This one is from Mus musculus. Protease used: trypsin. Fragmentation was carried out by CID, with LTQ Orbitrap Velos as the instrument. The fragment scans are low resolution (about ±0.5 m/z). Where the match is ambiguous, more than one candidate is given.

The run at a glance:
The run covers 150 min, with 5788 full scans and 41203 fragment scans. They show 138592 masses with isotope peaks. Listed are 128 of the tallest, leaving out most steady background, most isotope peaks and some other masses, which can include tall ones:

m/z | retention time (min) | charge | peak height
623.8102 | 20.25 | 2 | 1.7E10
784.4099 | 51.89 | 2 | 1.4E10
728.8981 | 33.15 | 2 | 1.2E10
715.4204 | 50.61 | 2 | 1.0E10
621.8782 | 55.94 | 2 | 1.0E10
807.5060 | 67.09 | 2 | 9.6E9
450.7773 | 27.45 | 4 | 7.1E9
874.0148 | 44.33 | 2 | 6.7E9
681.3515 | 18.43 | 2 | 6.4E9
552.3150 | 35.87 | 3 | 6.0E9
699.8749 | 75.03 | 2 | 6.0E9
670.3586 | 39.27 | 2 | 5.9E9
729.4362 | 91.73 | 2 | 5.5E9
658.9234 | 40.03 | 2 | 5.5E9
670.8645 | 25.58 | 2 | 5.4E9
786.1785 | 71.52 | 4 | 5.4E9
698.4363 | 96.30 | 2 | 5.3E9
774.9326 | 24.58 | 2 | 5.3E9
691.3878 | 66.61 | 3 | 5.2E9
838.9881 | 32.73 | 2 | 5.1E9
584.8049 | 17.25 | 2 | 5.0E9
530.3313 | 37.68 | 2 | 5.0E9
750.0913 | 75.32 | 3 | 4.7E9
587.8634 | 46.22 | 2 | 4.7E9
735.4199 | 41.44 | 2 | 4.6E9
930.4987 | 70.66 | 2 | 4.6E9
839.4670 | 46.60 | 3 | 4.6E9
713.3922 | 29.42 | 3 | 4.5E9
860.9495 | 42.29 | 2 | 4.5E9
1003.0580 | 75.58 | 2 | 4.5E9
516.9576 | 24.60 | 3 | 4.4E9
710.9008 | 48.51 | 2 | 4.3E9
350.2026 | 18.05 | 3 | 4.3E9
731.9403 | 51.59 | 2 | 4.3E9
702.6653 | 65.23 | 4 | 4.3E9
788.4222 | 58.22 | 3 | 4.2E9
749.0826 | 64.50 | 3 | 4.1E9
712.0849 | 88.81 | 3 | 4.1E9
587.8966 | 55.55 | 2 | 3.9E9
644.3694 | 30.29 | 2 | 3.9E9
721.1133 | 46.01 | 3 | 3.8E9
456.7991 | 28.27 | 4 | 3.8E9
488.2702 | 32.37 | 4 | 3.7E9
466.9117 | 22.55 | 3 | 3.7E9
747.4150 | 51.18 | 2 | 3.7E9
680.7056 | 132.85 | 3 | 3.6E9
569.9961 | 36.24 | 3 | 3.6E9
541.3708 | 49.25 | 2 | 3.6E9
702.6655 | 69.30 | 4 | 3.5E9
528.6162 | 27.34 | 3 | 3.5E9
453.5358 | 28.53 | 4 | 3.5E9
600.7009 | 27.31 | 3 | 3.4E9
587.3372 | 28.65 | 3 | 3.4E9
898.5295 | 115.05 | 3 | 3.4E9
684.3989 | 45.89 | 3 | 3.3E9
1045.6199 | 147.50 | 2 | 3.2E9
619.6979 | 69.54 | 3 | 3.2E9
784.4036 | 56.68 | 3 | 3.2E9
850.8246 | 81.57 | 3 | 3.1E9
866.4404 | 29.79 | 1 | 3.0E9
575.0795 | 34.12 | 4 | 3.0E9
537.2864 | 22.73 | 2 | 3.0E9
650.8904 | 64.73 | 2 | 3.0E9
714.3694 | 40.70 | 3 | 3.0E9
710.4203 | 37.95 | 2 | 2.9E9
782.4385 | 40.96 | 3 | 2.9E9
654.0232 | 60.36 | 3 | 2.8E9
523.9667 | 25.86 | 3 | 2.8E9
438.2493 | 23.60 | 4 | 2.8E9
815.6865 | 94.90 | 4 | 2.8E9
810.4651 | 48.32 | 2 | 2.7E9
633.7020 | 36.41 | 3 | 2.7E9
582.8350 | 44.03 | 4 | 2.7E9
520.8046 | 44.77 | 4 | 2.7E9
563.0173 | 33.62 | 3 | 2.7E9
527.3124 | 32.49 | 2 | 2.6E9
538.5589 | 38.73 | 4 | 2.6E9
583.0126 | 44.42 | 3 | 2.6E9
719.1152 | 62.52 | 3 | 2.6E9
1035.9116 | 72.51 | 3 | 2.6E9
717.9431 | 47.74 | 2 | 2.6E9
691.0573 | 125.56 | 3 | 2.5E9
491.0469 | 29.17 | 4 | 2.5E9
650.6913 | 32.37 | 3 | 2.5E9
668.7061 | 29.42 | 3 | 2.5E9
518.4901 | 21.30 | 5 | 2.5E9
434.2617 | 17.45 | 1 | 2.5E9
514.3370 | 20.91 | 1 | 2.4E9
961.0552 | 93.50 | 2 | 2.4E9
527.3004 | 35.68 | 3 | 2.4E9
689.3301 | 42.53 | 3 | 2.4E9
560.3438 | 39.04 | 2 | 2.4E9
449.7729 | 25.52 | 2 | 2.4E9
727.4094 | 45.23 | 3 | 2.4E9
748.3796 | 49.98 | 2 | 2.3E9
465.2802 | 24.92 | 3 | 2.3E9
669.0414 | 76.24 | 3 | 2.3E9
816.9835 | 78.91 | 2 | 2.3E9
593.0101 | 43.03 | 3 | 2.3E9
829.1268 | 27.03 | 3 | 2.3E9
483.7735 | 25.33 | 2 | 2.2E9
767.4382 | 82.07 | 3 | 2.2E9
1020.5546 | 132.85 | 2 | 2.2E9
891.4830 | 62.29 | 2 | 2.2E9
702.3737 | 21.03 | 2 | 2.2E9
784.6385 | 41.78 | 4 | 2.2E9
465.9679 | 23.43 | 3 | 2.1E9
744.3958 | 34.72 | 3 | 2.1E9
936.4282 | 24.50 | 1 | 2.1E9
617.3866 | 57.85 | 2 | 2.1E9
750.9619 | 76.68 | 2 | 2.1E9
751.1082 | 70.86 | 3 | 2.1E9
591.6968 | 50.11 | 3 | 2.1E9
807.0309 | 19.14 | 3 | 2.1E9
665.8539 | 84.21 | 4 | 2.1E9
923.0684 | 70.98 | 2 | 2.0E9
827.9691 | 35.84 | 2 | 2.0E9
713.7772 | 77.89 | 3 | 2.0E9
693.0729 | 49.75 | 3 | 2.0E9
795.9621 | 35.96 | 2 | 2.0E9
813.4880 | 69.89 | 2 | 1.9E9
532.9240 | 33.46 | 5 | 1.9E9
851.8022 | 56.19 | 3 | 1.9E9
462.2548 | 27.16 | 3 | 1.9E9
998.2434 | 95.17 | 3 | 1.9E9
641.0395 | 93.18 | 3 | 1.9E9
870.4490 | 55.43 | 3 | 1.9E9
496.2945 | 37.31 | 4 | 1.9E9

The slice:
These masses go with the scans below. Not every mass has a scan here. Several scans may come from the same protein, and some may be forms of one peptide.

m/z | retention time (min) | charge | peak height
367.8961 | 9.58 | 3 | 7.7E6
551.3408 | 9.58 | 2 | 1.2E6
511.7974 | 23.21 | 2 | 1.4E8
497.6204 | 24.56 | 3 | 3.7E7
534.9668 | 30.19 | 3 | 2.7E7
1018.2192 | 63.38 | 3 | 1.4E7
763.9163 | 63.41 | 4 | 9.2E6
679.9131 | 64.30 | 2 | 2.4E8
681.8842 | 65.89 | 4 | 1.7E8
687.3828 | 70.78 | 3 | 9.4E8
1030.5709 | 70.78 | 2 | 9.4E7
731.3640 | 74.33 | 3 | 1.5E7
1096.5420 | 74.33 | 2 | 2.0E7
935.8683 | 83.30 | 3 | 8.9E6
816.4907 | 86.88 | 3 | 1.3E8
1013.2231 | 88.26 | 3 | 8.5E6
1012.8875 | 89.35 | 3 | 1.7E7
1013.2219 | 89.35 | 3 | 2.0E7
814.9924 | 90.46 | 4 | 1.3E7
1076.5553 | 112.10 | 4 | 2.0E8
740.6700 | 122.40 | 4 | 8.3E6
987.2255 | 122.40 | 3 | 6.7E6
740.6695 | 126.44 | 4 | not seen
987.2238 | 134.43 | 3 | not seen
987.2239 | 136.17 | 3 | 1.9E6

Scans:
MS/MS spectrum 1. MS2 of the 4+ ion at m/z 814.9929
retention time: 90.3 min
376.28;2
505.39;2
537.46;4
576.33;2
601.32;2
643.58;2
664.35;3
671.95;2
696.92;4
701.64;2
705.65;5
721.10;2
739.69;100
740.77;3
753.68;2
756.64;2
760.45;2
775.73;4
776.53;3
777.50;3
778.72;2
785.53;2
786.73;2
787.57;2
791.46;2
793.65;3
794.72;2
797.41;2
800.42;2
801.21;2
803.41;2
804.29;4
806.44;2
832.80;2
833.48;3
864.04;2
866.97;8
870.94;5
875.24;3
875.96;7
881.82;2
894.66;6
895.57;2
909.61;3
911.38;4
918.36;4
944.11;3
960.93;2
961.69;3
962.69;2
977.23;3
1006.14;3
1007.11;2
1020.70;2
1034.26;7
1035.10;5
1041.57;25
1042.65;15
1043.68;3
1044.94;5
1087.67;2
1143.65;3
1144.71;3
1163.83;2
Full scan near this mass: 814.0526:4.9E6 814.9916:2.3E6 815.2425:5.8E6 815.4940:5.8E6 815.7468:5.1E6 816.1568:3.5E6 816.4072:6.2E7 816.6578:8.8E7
Top candidate: [+229.1629]-VVGVFTVPDK[+229.1629]DGK[+229.1629]ADPLALAAEK[+229.1629] (prob. 98%)
Protein: Mitochondrial 10-formyltetrahydrofolate dehydrogenase (Aldh1l2, Q8K009)
Assignments:
* 376.28 = y1
* 760.45 = y5
* 1041.57 = y8
* 1163.83 = y16++
* 1143.65 = b9
* 739.69 = b15+++
* 1042.65 = y8 13C

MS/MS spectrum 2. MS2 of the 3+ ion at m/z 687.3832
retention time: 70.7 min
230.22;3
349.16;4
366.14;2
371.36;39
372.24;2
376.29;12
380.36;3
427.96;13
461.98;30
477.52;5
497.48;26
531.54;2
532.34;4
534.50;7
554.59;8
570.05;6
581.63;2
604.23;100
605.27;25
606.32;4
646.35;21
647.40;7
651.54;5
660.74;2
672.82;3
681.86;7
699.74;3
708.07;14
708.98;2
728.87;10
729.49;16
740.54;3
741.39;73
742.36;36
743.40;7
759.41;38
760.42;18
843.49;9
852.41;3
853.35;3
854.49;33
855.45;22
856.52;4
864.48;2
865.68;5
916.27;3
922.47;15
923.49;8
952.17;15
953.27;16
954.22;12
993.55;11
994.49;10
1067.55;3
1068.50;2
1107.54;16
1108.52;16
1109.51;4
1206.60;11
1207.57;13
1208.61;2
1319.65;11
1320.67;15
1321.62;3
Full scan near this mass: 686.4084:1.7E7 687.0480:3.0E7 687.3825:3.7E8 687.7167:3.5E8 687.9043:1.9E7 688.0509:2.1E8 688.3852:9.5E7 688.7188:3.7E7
Top candidate: [+229.1629]-TSLDLYANVIHC[+125.0477]K[+229.1629] (prob. 99%)
Protein: Isocitrate dehydrogenase [NAD] subunit gamma 1, mitochondrial (Idh3g, P70404)
Assignments:
* 376.29 = y1
* 604.23 = y2
* 741.39 = y3
* 371.36 = y3++
* 854.49 = y4
* 427.96 = y4++
* 1067.55 = y6
* 534.50 = y6++
* 570.05 = y7++
* 708.07 = y9++
* 865.68 = y12++
* 646.35 = b4
* 759.41 = b5
* 922.47 = b6
* 461.98 = b6++
* 993.55 = b7
* 497.48 = b7++
* 1107.54 = b8
* 554.59 = b8++
* 1206.60 = b9
* 1319.65 = b10
* 728.87 = b11++
* 605.27 = y2 13C
* 647.40 = b4 13C
* 742.36 = y3 13C
* 760.42 = b5 13C
* 855.45 = y4 13C
* 923.49 = b6 13C
* 1068.50 = y6 13C

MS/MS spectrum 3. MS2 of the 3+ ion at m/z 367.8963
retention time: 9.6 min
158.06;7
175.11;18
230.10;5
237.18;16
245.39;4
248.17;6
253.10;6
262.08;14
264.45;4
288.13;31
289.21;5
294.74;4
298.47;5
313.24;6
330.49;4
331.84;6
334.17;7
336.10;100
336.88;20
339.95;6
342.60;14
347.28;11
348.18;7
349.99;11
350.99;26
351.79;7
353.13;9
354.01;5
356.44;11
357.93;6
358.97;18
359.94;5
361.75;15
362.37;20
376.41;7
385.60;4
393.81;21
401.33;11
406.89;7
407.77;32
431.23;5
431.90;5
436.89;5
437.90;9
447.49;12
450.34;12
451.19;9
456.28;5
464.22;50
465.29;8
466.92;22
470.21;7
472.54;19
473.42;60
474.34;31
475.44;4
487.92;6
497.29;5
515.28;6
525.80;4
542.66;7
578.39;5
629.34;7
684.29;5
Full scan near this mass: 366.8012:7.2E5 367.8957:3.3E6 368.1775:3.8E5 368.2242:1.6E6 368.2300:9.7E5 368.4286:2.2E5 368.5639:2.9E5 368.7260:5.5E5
Top candidate: [+229.1629]-SRNNILR (prob. 95%)
Protein: Isocitrate dehydrogenase [NAD] subunit gamma 1, mitochondrial (Idh3g, P70404)
Assignments:
* 175.11 = y1
* 288.13 = y2
* 401.33 = y3
* 515.28 = y4
* 629.34 = y5
* 473.42 = b2
* 237.18 = b2++
* 407.77 = b5++
* 464.22 = b6++

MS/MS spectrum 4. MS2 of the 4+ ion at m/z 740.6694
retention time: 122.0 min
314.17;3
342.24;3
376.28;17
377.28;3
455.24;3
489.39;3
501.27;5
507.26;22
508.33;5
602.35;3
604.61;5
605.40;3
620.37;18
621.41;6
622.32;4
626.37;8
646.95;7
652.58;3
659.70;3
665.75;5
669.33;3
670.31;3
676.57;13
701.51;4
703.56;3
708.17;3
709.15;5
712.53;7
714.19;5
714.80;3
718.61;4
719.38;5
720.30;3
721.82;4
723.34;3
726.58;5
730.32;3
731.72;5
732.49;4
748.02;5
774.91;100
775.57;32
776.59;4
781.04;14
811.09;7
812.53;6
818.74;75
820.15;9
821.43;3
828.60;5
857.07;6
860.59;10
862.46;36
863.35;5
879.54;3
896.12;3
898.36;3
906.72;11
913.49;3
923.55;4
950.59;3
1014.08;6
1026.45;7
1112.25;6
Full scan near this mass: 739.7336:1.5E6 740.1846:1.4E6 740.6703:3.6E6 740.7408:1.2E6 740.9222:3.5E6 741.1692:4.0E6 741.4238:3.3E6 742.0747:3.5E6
Top candidate: [+229.1629]-K[+229.1629]GEPISC[+125.0477]EDLGVSGALTVLMK[+229.1629] (prob. 99%)
Protein: C-1-tetrahydrofolate synthase, cytoplasmic (Mthfd1, Q922D8)
Assignments:
* 376.28 = y1
* 507.26 = y2
* 620.37 = y3
* 719.38 = y4
* 906.72 = b12++
* 1014.08 = b15++
* 626.37 = b2-H2O
* 377.28 = y1 13C
* 508.33 = y2 13C
* 621.41 = y3 13C

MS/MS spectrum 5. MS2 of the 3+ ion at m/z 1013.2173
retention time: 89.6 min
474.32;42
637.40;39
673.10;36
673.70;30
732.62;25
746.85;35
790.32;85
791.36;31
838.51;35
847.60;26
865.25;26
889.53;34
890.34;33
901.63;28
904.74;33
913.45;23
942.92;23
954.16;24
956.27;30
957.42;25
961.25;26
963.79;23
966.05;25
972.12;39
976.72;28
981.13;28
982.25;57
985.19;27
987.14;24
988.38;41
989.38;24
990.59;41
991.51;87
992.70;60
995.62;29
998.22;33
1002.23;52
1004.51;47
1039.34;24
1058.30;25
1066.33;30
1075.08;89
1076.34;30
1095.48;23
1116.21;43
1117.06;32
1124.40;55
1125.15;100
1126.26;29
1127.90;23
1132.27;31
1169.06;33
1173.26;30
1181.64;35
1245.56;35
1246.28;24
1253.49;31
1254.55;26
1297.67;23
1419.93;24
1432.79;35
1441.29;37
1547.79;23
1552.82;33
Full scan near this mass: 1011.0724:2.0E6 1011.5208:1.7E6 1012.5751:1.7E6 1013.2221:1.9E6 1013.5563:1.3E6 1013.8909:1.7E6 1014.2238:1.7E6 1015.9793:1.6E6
Top candidate: [+229.1629]-EK[+229.1629]PLALYAFSN[+0.9840]NNQVVNQMLER (prob. 20%) or [+229.1629]-EK[+229.1629]PLALYAFSNNN[+0.9840]QVVNQMLER (prob. 15%) or [+229.1629]-EK[+229.1629]PLALYAFSNN[+0.9840]NQVVNQMLER (prob. 15%) or anything else (prob. 50%)
The peaks do not settle the modification site.
Protein: Aldehyde dehydrogenase family 3 member B2 (Aldh3b2, E9Q3E1), if the peptide is right
Assignments, assuming the first:
* 790.32 = y6
* 889.53 = y7
* 988.38 = y8
* 637.40 = b7++
* 904.74 = b12++
* 961.25 = b13++
* 1075.08 = b15++
* 1124.40 = b16++
* 1181.64 = b17++
* 1245.56 = b18++
* 673.10 = y11++ or b8++
* 847.60 = b11++ or y14++
* 791.36 = y6 13C
* 989.38 = y8 13C

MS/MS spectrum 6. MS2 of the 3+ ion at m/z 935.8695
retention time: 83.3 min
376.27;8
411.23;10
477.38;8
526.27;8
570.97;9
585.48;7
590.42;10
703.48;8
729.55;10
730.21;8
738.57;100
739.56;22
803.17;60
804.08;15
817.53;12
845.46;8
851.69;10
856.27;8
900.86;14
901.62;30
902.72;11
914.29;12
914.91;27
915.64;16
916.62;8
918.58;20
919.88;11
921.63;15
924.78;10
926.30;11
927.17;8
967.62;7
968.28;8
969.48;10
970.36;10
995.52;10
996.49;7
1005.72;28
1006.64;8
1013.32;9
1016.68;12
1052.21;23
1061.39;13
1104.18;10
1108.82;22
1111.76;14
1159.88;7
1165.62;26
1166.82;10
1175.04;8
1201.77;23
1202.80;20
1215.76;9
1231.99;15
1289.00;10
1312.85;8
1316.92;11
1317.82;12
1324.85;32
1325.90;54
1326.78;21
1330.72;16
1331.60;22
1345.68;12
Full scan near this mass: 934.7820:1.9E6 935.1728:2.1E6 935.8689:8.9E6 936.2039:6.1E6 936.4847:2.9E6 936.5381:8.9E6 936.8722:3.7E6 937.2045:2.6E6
Top candidate: [+229.1629]-NLQTWMK[+229.1629]DEPVSTNLLTK[+229.1629] (prob. 99%)
Protein: Aldehyde dehydrogenase family 3 member B2 (Aldh3b2, E9Q3E1) (or a close relative)
Assignments:
* 376.27 = y1
* 477.38 = y2
* 590.42 = y3
* 703.48 = y4
* 817.53 = y5
* 918.58 = y6
* 1005.72 = y7
* 1201.77 = y9
* 1330.72 = y10
* 967.62 = y13++
* 1175.04 = y16++
* 1231.99 = y17++
* 585.48 = b3
* 738.57 = b8++
* 803.17 = b9++
* 851.69 = b10++
* 900.86 = b11++
* 995.52 = b13++
* 1108.82 = b15++
* 1165.62 = b16++
* 1215.76 = b17++
* 1312.85 = y10-H2O
* 1006.64 = y7 13C
* 1202.80 = y9 13C

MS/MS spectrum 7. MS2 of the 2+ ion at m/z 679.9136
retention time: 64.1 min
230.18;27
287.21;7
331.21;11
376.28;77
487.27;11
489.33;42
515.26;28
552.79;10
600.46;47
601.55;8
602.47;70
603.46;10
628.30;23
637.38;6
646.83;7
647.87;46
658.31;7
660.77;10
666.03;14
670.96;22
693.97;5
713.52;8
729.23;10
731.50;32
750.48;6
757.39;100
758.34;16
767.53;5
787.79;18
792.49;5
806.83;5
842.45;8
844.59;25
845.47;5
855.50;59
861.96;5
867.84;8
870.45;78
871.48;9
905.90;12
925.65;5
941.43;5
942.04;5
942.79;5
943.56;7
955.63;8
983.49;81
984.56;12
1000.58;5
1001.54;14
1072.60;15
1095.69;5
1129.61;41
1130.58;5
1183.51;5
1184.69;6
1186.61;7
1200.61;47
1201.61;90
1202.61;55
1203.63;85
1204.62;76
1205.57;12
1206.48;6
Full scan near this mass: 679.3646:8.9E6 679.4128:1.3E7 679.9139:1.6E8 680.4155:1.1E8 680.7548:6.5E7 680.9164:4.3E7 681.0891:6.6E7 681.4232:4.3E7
Top candidate: [+229.1629]-GC[+125.0477]LELIK[+229.1629] (prob. 99%)
Protein: C-1-tetrahydrofolate synthase, cytoplasmic (Mthfd1, Q922D8)
Assignments:
* 376.28 = y1
* 489.33 = y2
* 602.47 = y3
* 731.50 = y4
* 844.59 = y5
* 1072.60 = y6
* 287.21 = b1
* 515.26 = b2
* 628.30 = b3
* 757.39 = b4
* 870.45 = b5
* 983.49 = b6
* 713.52 = y4-H2O
* 487.27 = a2
* 600.46 = a3
* 842.45 = a5
* 670.96 = parent-H2O++
* 603.46 = y3 13C
* 758.34 = b4 13C
* 845.47 = y5 13C
* 871.48 = b5 13C
* 984.56 = b6 13C

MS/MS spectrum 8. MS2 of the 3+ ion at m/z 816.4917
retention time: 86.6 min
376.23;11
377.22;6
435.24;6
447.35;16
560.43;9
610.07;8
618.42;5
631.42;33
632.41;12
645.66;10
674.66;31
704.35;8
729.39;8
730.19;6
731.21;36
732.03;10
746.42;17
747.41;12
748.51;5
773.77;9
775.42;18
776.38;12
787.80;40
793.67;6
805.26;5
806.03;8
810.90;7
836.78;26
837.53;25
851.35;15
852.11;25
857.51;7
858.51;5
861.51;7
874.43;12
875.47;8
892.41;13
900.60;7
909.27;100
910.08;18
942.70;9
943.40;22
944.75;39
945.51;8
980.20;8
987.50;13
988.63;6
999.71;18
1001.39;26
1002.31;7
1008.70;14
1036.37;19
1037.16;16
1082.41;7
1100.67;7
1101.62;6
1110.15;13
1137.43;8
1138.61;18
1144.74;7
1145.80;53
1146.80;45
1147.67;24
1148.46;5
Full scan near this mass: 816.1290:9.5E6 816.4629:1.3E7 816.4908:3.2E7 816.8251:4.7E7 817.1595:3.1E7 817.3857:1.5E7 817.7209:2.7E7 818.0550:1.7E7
Top candidate: [+229.1629]-FLQENK[+229.1629]ELLQDALAK[+229.1629] (prob. 99%)
Protein: Aldehyde dehydrogenase family 3 member B2 (Aldh3b2, E9Q3E1)
Assignments:
* 376.23 = y1
* 447.35 = y2
* 560.43 = y3
* 631.42 = y4
* 746.42 = y5
* 874.43 = y6
* 987.50 = y7
* 1100.67 = y8
* 1036.37 = y14++
* 618.42 = b3
* 861.51 = b5
* 610.07 = b6++
* 674.66 = b7++
* 731.21 = b8++
* 787.80 = b9++
* 909.27 = b11++
* 944.75 = b12++
* 1001.39 = b13++
* 857.51 = y6-NH3
* 851.35 = y11++ or b10++
* 632.41 = y4 13C
* 988.63 = y7 13C
* 1101.62 = y8 13C

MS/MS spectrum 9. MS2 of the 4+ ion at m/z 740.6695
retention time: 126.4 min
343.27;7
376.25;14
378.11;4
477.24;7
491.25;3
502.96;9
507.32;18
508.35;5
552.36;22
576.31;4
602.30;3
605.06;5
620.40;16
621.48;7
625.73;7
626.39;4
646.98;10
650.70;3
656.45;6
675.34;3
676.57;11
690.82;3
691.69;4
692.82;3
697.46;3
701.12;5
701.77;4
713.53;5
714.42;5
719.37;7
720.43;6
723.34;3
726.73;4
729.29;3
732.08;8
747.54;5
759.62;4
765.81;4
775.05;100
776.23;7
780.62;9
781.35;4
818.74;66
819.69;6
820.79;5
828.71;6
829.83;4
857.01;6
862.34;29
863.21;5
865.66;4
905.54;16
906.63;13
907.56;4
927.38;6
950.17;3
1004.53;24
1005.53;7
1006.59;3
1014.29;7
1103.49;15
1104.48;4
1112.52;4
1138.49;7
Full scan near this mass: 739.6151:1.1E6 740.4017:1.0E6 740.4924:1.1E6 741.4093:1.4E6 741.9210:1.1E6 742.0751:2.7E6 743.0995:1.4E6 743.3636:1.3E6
The same precursor as scan 4, but 4 min later. Shared peaks include scan 4's y1, y2, y3 and y4.
Top candidate: [+229.1629]-K[+229.1629]GEPISC[+125.0477]EDLGVSGALTVLMK[+229.1629] (prob. 99%)
Protein: C-1-tetrahydrofolate synthase, cytoplasmic (Mthfd1, Q922D8)
Assignments:
* 376.25 = y1
* 507.32 = y2
* 620.40 = y3
* 719.37 = y4
* 1004.53 = y7
* 502.96 = y7++
* 857.01 = b11++
* 950.17 = b13++
* 626.39 = b2-H2O
* 508.35 = y2 13C
* 621.48 = y3 13C
* 1005.53 = y7 13C

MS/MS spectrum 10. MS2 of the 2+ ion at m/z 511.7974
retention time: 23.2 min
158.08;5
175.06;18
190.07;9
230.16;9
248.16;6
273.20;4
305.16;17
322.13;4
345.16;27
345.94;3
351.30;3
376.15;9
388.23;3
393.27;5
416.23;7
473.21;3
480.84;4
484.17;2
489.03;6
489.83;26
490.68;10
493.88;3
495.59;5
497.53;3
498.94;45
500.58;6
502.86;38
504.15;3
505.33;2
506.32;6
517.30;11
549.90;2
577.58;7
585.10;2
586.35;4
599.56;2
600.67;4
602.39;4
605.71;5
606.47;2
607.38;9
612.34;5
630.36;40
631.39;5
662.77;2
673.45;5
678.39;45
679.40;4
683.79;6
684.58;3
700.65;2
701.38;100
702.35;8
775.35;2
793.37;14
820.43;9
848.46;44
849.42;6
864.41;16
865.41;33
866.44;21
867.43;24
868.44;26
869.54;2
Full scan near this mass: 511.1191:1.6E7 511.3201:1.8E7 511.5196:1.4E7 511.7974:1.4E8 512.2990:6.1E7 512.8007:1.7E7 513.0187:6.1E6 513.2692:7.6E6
Top candidate: [+229.1629]-DATLAFR (prob. 99%)
Protein: Nectin-2 (Nectin2, P32507)
Assignments:
* 175.06 = y1
* 322.13 = y2
* 393.27 = y3
* 506.32 = y4
* 607.38 = y5
* 678.39 = y6
* 345.16 = b1
* 416.23 = b2
* 517.30 = b3
* 630.36 = b4
* 701.38 = b5
* 848.46 = b6
* 158.08 = y1-NH3
* 305.16 = y2-NH3
* 376.15 = y3-NH3
* 612.34 = b4-H2O
* 388.23 = a2
* 602.39 = a4
* 820.43 = a6
* 502.86 = parent-H2O++
* 631.39 = b4 13C
* 679.40 = y6 13C
* 702.35 = b5 13C
* 849.42 = b6 13C

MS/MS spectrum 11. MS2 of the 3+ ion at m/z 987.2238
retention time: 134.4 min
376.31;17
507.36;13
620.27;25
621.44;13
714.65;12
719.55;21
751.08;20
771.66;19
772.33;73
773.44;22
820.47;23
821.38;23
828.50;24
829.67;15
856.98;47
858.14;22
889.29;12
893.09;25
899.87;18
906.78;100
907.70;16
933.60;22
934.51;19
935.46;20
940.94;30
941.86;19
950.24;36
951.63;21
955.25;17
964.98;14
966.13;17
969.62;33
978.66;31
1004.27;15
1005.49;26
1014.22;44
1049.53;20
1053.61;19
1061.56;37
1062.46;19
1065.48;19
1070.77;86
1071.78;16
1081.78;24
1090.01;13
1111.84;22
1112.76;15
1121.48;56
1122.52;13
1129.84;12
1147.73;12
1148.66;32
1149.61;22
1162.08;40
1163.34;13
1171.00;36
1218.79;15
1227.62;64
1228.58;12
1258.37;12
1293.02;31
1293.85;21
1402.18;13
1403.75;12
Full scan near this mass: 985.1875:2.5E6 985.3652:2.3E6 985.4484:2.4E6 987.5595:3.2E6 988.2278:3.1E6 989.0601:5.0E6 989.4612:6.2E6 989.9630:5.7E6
The same neutral mass as scan 9, at another charge, but 8 min later. Shared peaks include scan 9's b11++, b13++, y1, y2, y3 and y4.
Top candidate: [+229.1629]-K[+229.1629]GEPISC[+125.0477]EDLGVSGALTVLMK[+229.1629] (prob. 99%)
Protein: C-1-tetrahydrofolate synthase, cytoplasmic (Mthfd1, Q922D8)
Assignments:
* 376.31 = y1
* 507.36 = y2
* 620.27 = y3
* 719.55 = y4
* 820.47 = y5
* 933.60 = y6
* 1061.56 = y8
* 1148.66 = y9
* 714.65 = b8++
* 772.33 = b9++
* 828.50 = b10++
* 856.98 = b11++
* 906.78 = b12++
* 950.24 = b13++
* 978.66 = b14++
* 1014.22 = b15++
* 1121.48 = b17++
* 1171.00 = b18++
* 1227.62 = b19++
* 1293.02 = b20++
* 1053.61 = b6-NH3
* 940.94 = b13-H2O++
* 969.62 = b14-H2O++
* 1070.77 = b16++ or b6
* 621.44 = y3 13C
* 1062.46 = y8 13C
* 1149.61 = y9 13C

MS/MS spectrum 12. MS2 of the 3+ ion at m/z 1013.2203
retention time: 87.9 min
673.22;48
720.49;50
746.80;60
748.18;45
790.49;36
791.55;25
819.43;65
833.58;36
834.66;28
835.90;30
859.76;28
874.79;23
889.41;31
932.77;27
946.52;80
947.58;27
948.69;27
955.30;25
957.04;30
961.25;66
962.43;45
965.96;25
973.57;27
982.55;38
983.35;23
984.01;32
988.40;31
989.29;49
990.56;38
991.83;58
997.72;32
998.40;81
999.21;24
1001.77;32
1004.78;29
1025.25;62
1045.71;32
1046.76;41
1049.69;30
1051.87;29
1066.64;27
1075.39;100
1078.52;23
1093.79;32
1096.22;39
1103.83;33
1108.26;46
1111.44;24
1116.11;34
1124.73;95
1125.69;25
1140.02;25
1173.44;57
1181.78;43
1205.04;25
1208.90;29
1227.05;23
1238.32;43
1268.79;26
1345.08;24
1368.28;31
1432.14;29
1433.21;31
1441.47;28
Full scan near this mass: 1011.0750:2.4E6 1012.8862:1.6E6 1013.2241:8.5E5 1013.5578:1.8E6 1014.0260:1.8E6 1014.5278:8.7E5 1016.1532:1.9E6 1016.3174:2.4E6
Top candidate: [+229.1629]-EK[+229.1629]PLALYAFSNNN[+0.9840]QVVNQMLER (prob. 15%) or [+229.1629]-EK[+229.1629]PLALYAFSN[+0.9840]NNQVVNQMLER (prob. 10%) or [+229.1629]-EK[+229.1629]PLALYAFSNNNQVVNQMLER via the M+1 peak (prob. 5%) or [+229.1629]-EK[+229.1629]PLALYAFSNN[+0.9840]NQVVNQMLER (prob. 5%) or anything else (prob. 65%)
Protein: Aldehyde dehydrogenase family 3 member B2 (Aldh3b2, E9Q3E1), if the peptide is right
Assignments, assuming the first:
* 790.49 = y6
* 889.41 = y7
* 988.40 = y8
* 997.72 = b5
* 1075.39 = b15++
* 1124.73 = b16++
* 1181.78 = b17++
* 1432.14 = b21++
* 673.22 = y11++ or b8++

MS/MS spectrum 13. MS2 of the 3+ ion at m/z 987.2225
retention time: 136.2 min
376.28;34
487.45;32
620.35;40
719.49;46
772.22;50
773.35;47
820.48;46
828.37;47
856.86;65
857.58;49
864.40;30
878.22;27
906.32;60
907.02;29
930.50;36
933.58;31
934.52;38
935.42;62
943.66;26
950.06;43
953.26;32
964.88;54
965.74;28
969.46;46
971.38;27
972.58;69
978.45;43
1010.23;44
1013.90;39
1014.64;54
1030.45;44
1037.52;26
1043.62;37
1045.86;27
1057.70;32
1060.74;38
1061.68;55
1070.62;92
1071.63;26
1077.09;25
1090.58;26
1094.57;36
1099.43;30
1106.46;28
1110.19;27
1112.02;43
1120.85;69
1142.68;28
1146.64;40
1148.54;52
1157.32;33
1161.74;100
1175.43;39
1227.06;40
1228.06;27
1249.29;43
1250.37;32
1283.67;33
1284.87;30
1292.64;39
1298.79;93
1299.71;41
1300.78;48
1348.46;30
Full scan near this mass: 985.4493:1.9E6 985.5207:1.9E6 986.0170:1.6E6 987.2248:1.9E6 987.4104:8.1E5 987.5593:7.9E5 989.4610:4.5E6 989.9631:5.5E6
The same neutral mass as scan 4, in a different charge state, but 14 min later. The peaks in common include that scan's b12++, b15++, y1, y3 and y4.
Top candidate: [+229.1629]-K[+229.1629]GEPISC[+125.0477]EDLGVSGALTVLMK[+229.1629] (prob. 99%)
Protein: C-1-tetrahydrofolate synthase, cytoplasmic (Mthfd1, Q922D8)
Assignments:
* 376.28 = y1
* 620.35 = y3
* 719.49 = y4
* 820.48 = y5
* 933.58 = y6
* 1061.68 = y8
* 1148.54 = y9
* 1045.86 = y17++
* 1094.57 = y18++
* 1298.79 = b7
* 828.37 = b10++
* 856.86 = b11++
* 906.32 = b12++
* 950.06 = b13++
* 978.45 = b14++
* 1013.90 = b15++
* 1227.06 = b19++
* 1292.64 = b20++
* 1070.62 = b6 or b16++
* 1299.71 = b7 13C

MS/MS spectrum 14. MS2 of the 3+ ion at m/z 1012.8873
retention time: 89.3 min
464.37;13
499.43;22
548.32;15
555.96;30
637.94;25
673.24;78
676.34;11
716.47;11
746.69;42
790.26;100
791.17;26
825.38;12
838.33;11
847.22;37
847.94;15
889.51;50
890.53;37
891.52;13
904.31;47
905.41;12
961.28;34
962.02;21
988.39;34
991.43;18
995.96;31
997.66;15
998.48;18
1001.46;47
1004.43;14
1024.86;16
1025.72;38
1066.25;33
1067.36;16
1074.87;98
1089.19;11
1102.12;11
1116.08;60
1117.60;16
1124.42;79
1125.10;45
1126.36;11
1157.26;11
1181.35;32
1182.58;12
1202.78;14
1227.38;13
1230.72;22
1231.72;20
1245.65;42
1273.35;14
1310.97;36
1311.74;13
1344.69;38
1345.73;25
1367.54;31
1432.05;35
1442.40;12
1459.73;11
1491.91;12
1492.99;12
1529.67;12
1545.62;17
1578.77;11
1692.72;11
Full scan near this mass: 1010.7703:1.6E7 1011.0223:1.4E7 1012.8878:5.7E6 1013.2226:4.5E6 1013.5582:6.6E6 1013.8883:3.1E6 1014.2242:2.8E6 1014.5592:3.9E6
Top candidate: [+229.1629]-EK[+229.1629]PLALYAFSNNNQVVNQMLER (prob. 99%)
Protein: Aldehyde dehydrogenase family 3 member B2 (Aldh3b2, E9Q3E1)
Assignments:
* 548.32 = y4
* 676.34 = y5
* 790.26 = y6
* 889.51 = y7
* 988.39 = y8
* 673.24 = y11++
* 1545.62 = y13
* 1692.72 = y14
* 716.47 = b2
* 997.66 = b5
* 499.43 = b5++
* 555.96 = b6++
* 1344.69 = b8
* 1491.91 = b9
* 746.69 = b9++
* 1578.77 = b10
* 904.31 = b12++
* 961.28 = b13++
* 1024.86 = b14++
* 1074.87 = b15++
* 1124.42 = b16++
* 1181.35 = b17++
* 1310.97 = b19++
* 1367.54 = b20++
* 1432.05 = b21++
* 847.22 = b11++ or y14++
* 1245.65 = b18++ or a7
* 791.17 = y6 13C
* 890.53 = y7 13C
* 1345.73 = b8 13C
* 1492.99 = b9 13C

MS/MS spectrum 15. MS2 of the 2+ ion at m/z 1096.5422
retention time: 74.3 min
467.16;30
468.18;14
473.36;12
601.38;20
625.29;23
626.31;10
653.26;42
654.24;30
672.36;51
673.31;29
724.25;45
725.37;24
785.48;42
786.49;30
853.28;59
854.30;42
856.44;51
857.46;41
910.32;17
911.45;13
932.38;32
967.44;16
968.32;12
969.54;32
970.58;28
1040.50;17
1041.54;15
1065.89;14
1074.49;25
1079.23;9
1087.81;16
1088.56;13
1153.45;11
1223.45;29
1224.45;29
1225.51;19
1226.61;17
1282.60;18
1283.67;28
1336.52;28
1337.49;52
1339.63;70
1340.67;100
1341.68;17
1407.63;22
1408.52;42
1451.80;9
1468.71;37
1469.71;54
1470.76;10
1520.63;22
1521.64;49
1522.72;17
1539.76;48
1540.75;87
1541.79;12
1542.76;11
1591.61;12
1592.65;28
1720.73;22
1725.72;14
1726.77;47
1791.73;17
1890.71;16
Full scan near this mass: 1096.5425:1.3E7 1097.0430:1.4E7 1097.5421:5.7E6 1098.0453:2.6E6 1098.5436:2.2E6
Top candidate: C[+125.0477]THWAEGGQGALALAQAVQR (prob. 99%)
Protein: C-1-tetrahydrofolate synthase, cytoplasmic (Mthfd1, Q922D8)
Assignments:
* 473.36 = y4
* 601.38 = y5
* 672.36 = y6
* 785.48 = y7
* 856.44 = y8
* 969.54 = y9
* 1040.50 = y10
* 1282.60 = y13
* 1339.63 = y14
* 1468.71 = y15
* 1539.76 = y16
* 1725.72 = y17
* 932.38 = y18++
* 467.16 = b3
* 653.26 = b4
* 724.25 = b5
* 853.28 = b6
* 910.32 = b7
* 967.44 = b8
* 1223.45 = b11
* 1336.52 = b12
* 1407.63 = b13
* 1520.63 = b14
* 1591.61 = b15
* 1451.80 = y15-NH3
* 625.29 = a4
* 1087.81 = parent-H2O++
* 673.31 = y6 13C
* 725.37 = b5 13C
* 911.45 = b7 13C
* 968.32 = b8 13C

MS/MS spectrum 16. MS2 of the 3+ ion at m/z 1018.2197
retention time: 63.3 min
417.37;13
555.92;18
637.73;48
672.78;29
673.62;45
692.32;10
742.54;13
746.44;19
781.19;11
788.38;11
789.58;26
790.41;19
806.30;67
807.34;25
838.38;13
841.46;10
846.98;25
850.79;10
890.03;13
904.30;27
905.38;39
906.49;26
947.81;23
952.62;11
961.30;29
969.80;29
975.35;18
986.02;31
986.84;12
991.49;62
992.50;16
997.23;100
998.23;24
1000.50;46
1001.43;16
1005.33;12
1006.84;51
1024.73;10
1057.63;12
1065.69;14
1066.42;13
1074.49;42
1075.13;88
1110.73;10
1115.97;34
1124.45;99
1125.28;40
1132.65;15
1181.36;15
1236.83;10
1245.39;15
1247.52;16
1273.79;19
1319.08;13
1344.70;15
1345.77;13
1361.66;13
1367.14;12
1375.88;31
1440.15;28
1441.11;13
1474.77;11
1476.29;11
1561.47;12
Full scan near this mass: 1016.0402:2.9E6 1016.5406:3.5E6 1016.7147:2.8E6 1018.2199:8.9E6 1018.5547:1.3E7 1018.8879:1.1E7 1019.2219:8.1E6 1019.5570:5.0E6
Relative to scan 14, the neutral mass is about 16.00 Da heavier. The peaks in common include scan 14's b6++, b8, b9++, b12++, b13++, b15++, b16++ and b17++. Shifted by that mass, divided by the ion's charge: scan 14's b19++ to 1319.08, b21++ to 1440.15, y5 to 692.32, y6 to 806.30, y7 to 905.38.
Top candidate: [+229.1629]-EK[+229.1629]PLALYAFSNNNQVVNQM[+15.9949]LER (prob. 99%)
Protein: Aldehyde dehydrogenase family 3 member B2 (Aldh3b2, E9Q3E1)
Assignments:
* 417.37 = y3
* 692.32 = y5
* 806.30 = y6
* 905.38 = y7
* 1132.65 = y9
* 1110.73 = b6
* 555.92 = b6++
* 1273.79 = b7
* 637.73 = b7++
* 1344.70 = b8
* 746.44 = b9++
* 846.98 = b11++
* 904.30 = b12++
* 961.30 = b13++
* 1074.49 = b15++
* 1124.45 = b16++
* 1181.36 = b17++
* 1245.39 = b18++
* 1319.08 = b19++
* 1440.15 = b21++
* 788.38 = y6-H2O
* 1065.69 = b15-H2O++
* 781.19 = y13++ or b10-H2O++
* 1474.77 = y12 or b9-NH3
* 807.34 = y6 13C
* 906.49 = y7 13C
* 1345.77 = b8 13C

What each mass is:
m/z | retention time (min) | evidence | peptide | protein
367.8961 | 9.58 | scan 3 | [+229.1629]-SRNNILR | Idh3g
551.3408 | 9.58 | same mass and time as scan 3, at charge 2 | [+229.1629]-SRNNILR | Idh3g
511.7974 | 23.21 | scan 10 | [+229.1629]-DATLAFR | Nectin2
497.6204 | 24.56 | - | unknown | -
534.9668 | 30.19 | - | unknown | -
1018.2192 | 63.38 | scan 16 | [+229.1629]-EK[+229.1629]PLALYAFSNNNQVVNQM[+15.9949]LER | Aldh3b2
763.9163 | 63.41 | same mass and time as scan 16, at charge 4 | [+229.1629]-EK[+229.1629]PLALYAFSNNNQVVNQM[+15.9949]LER | Aldh3b2
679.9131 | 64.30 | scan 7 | [+229.1629]-GC[+125.0477]LELIK[+229.1629] | Mthfd1
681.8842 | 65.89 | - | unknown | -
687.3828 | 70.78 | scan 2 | [+229.1629]-TSLDLYANVIHC[+125.0477]K[+229.1629] | Idh3g
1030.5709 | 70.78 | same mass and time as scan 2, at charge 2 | [+229.1629]-TSLDLYANVIHC[+125.0477]K[+229.1629] | Idh3g
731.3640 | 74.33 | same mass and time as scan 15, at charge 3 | C[+125.0477]THWAEGGQGALALAQAVQR | Mthfd1
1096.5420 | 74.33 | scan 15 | C[+125.0477]THWAEGGQGALALAQAVQR | Mthfd1
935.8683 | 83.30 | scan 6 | [+229.1629]-NLQTWMK[+229.1629]DEPVSTNLLTK[+229.1629] | Aldh3b2 (or a close relative)
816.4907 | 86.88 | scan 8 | [+229.1629]-FLQENK[+229.1629]ELLQDALAK[+229.1629] | Aldh3b2
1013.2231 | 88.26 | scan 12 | [+229.1629]-EK[+229.1629]PLALYAFSNNN[+0.9840]QVVNQMLER (only a guess) | Aldh3b2, if the peptide is right
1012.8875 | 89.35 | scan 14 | [+229.1629]-EK[+229.1629]PLALYAFSNNNQVVNQMLER | Aldh3b2
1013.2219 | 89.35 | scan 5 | [+229.1629]-EK[+229.1629]PLALYAFSN[+0.9840]NNQVVNQMLER (only a guess) | Aldh3b2, if the peptide is right
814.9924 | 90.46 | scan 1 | [+229.1629]-VVGVFTVPDK[+229.1629]DGK[+229.1629]ADPLALAAEK[+229.1629] | Aldh1l2
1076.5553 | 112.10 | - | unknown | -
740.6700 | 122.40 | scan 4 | [+229.1629]-K[+229.1629]GEPISC[+125.0477]EDLGVSGALTVLMK[+229.1629] | Mthfd1
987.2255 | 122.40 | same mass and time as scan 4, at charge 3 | [+229.1629]-K[+229.1629]GEPISC[+125.0477]EDLGVSGALTVLMK[+229.1629] | Mthfd1
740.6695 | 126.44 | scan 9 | [+229.1629]-K[+229.1629]GEPISC[+125.0477]EDLGVSGALTVLMK[+229.1629] | Mthfd1
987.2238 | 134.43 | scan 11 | [+229.1629]-K[+229.1629]GEPISC[+125.0477]EDLGVSGALTVLMK[+229.1629] | Mthfd1
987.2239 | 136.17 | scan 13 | [+229.1629]-K[+229.1629]GEPISC[+125.0477]EDLGVSGALTVLMK[+229.1629] | Mthfd1

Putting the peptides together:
- Scans 2 and 3: 2 peptides of Isocitrate dehydrogenase [NAD] subunit gamma 1, mitochondrial (Idh3g, P70404). These scans cover residues 130-149 of its 393 residues.
- Scans 4, 7, 9, 11, 13 and 15: 3 peptides of C-1-tetrahydrofolate synthase, cytoplasmic (Mthfd1, Q922D8). These scans cover residues 151-157, 596-616 and 785-804 of its 935 residues.
- Scans 6, 8, 14 and 16: 3 peptides of Aldehyde dehydrogenase family 3 member B2 (Aldh3b2, E9Q3E1). These scans cover residues 49-63, 90-107 and 372-393 of its 479 residues. 1 of the peptides could also come from a close relative. Scans 5 and 12 may belong here too.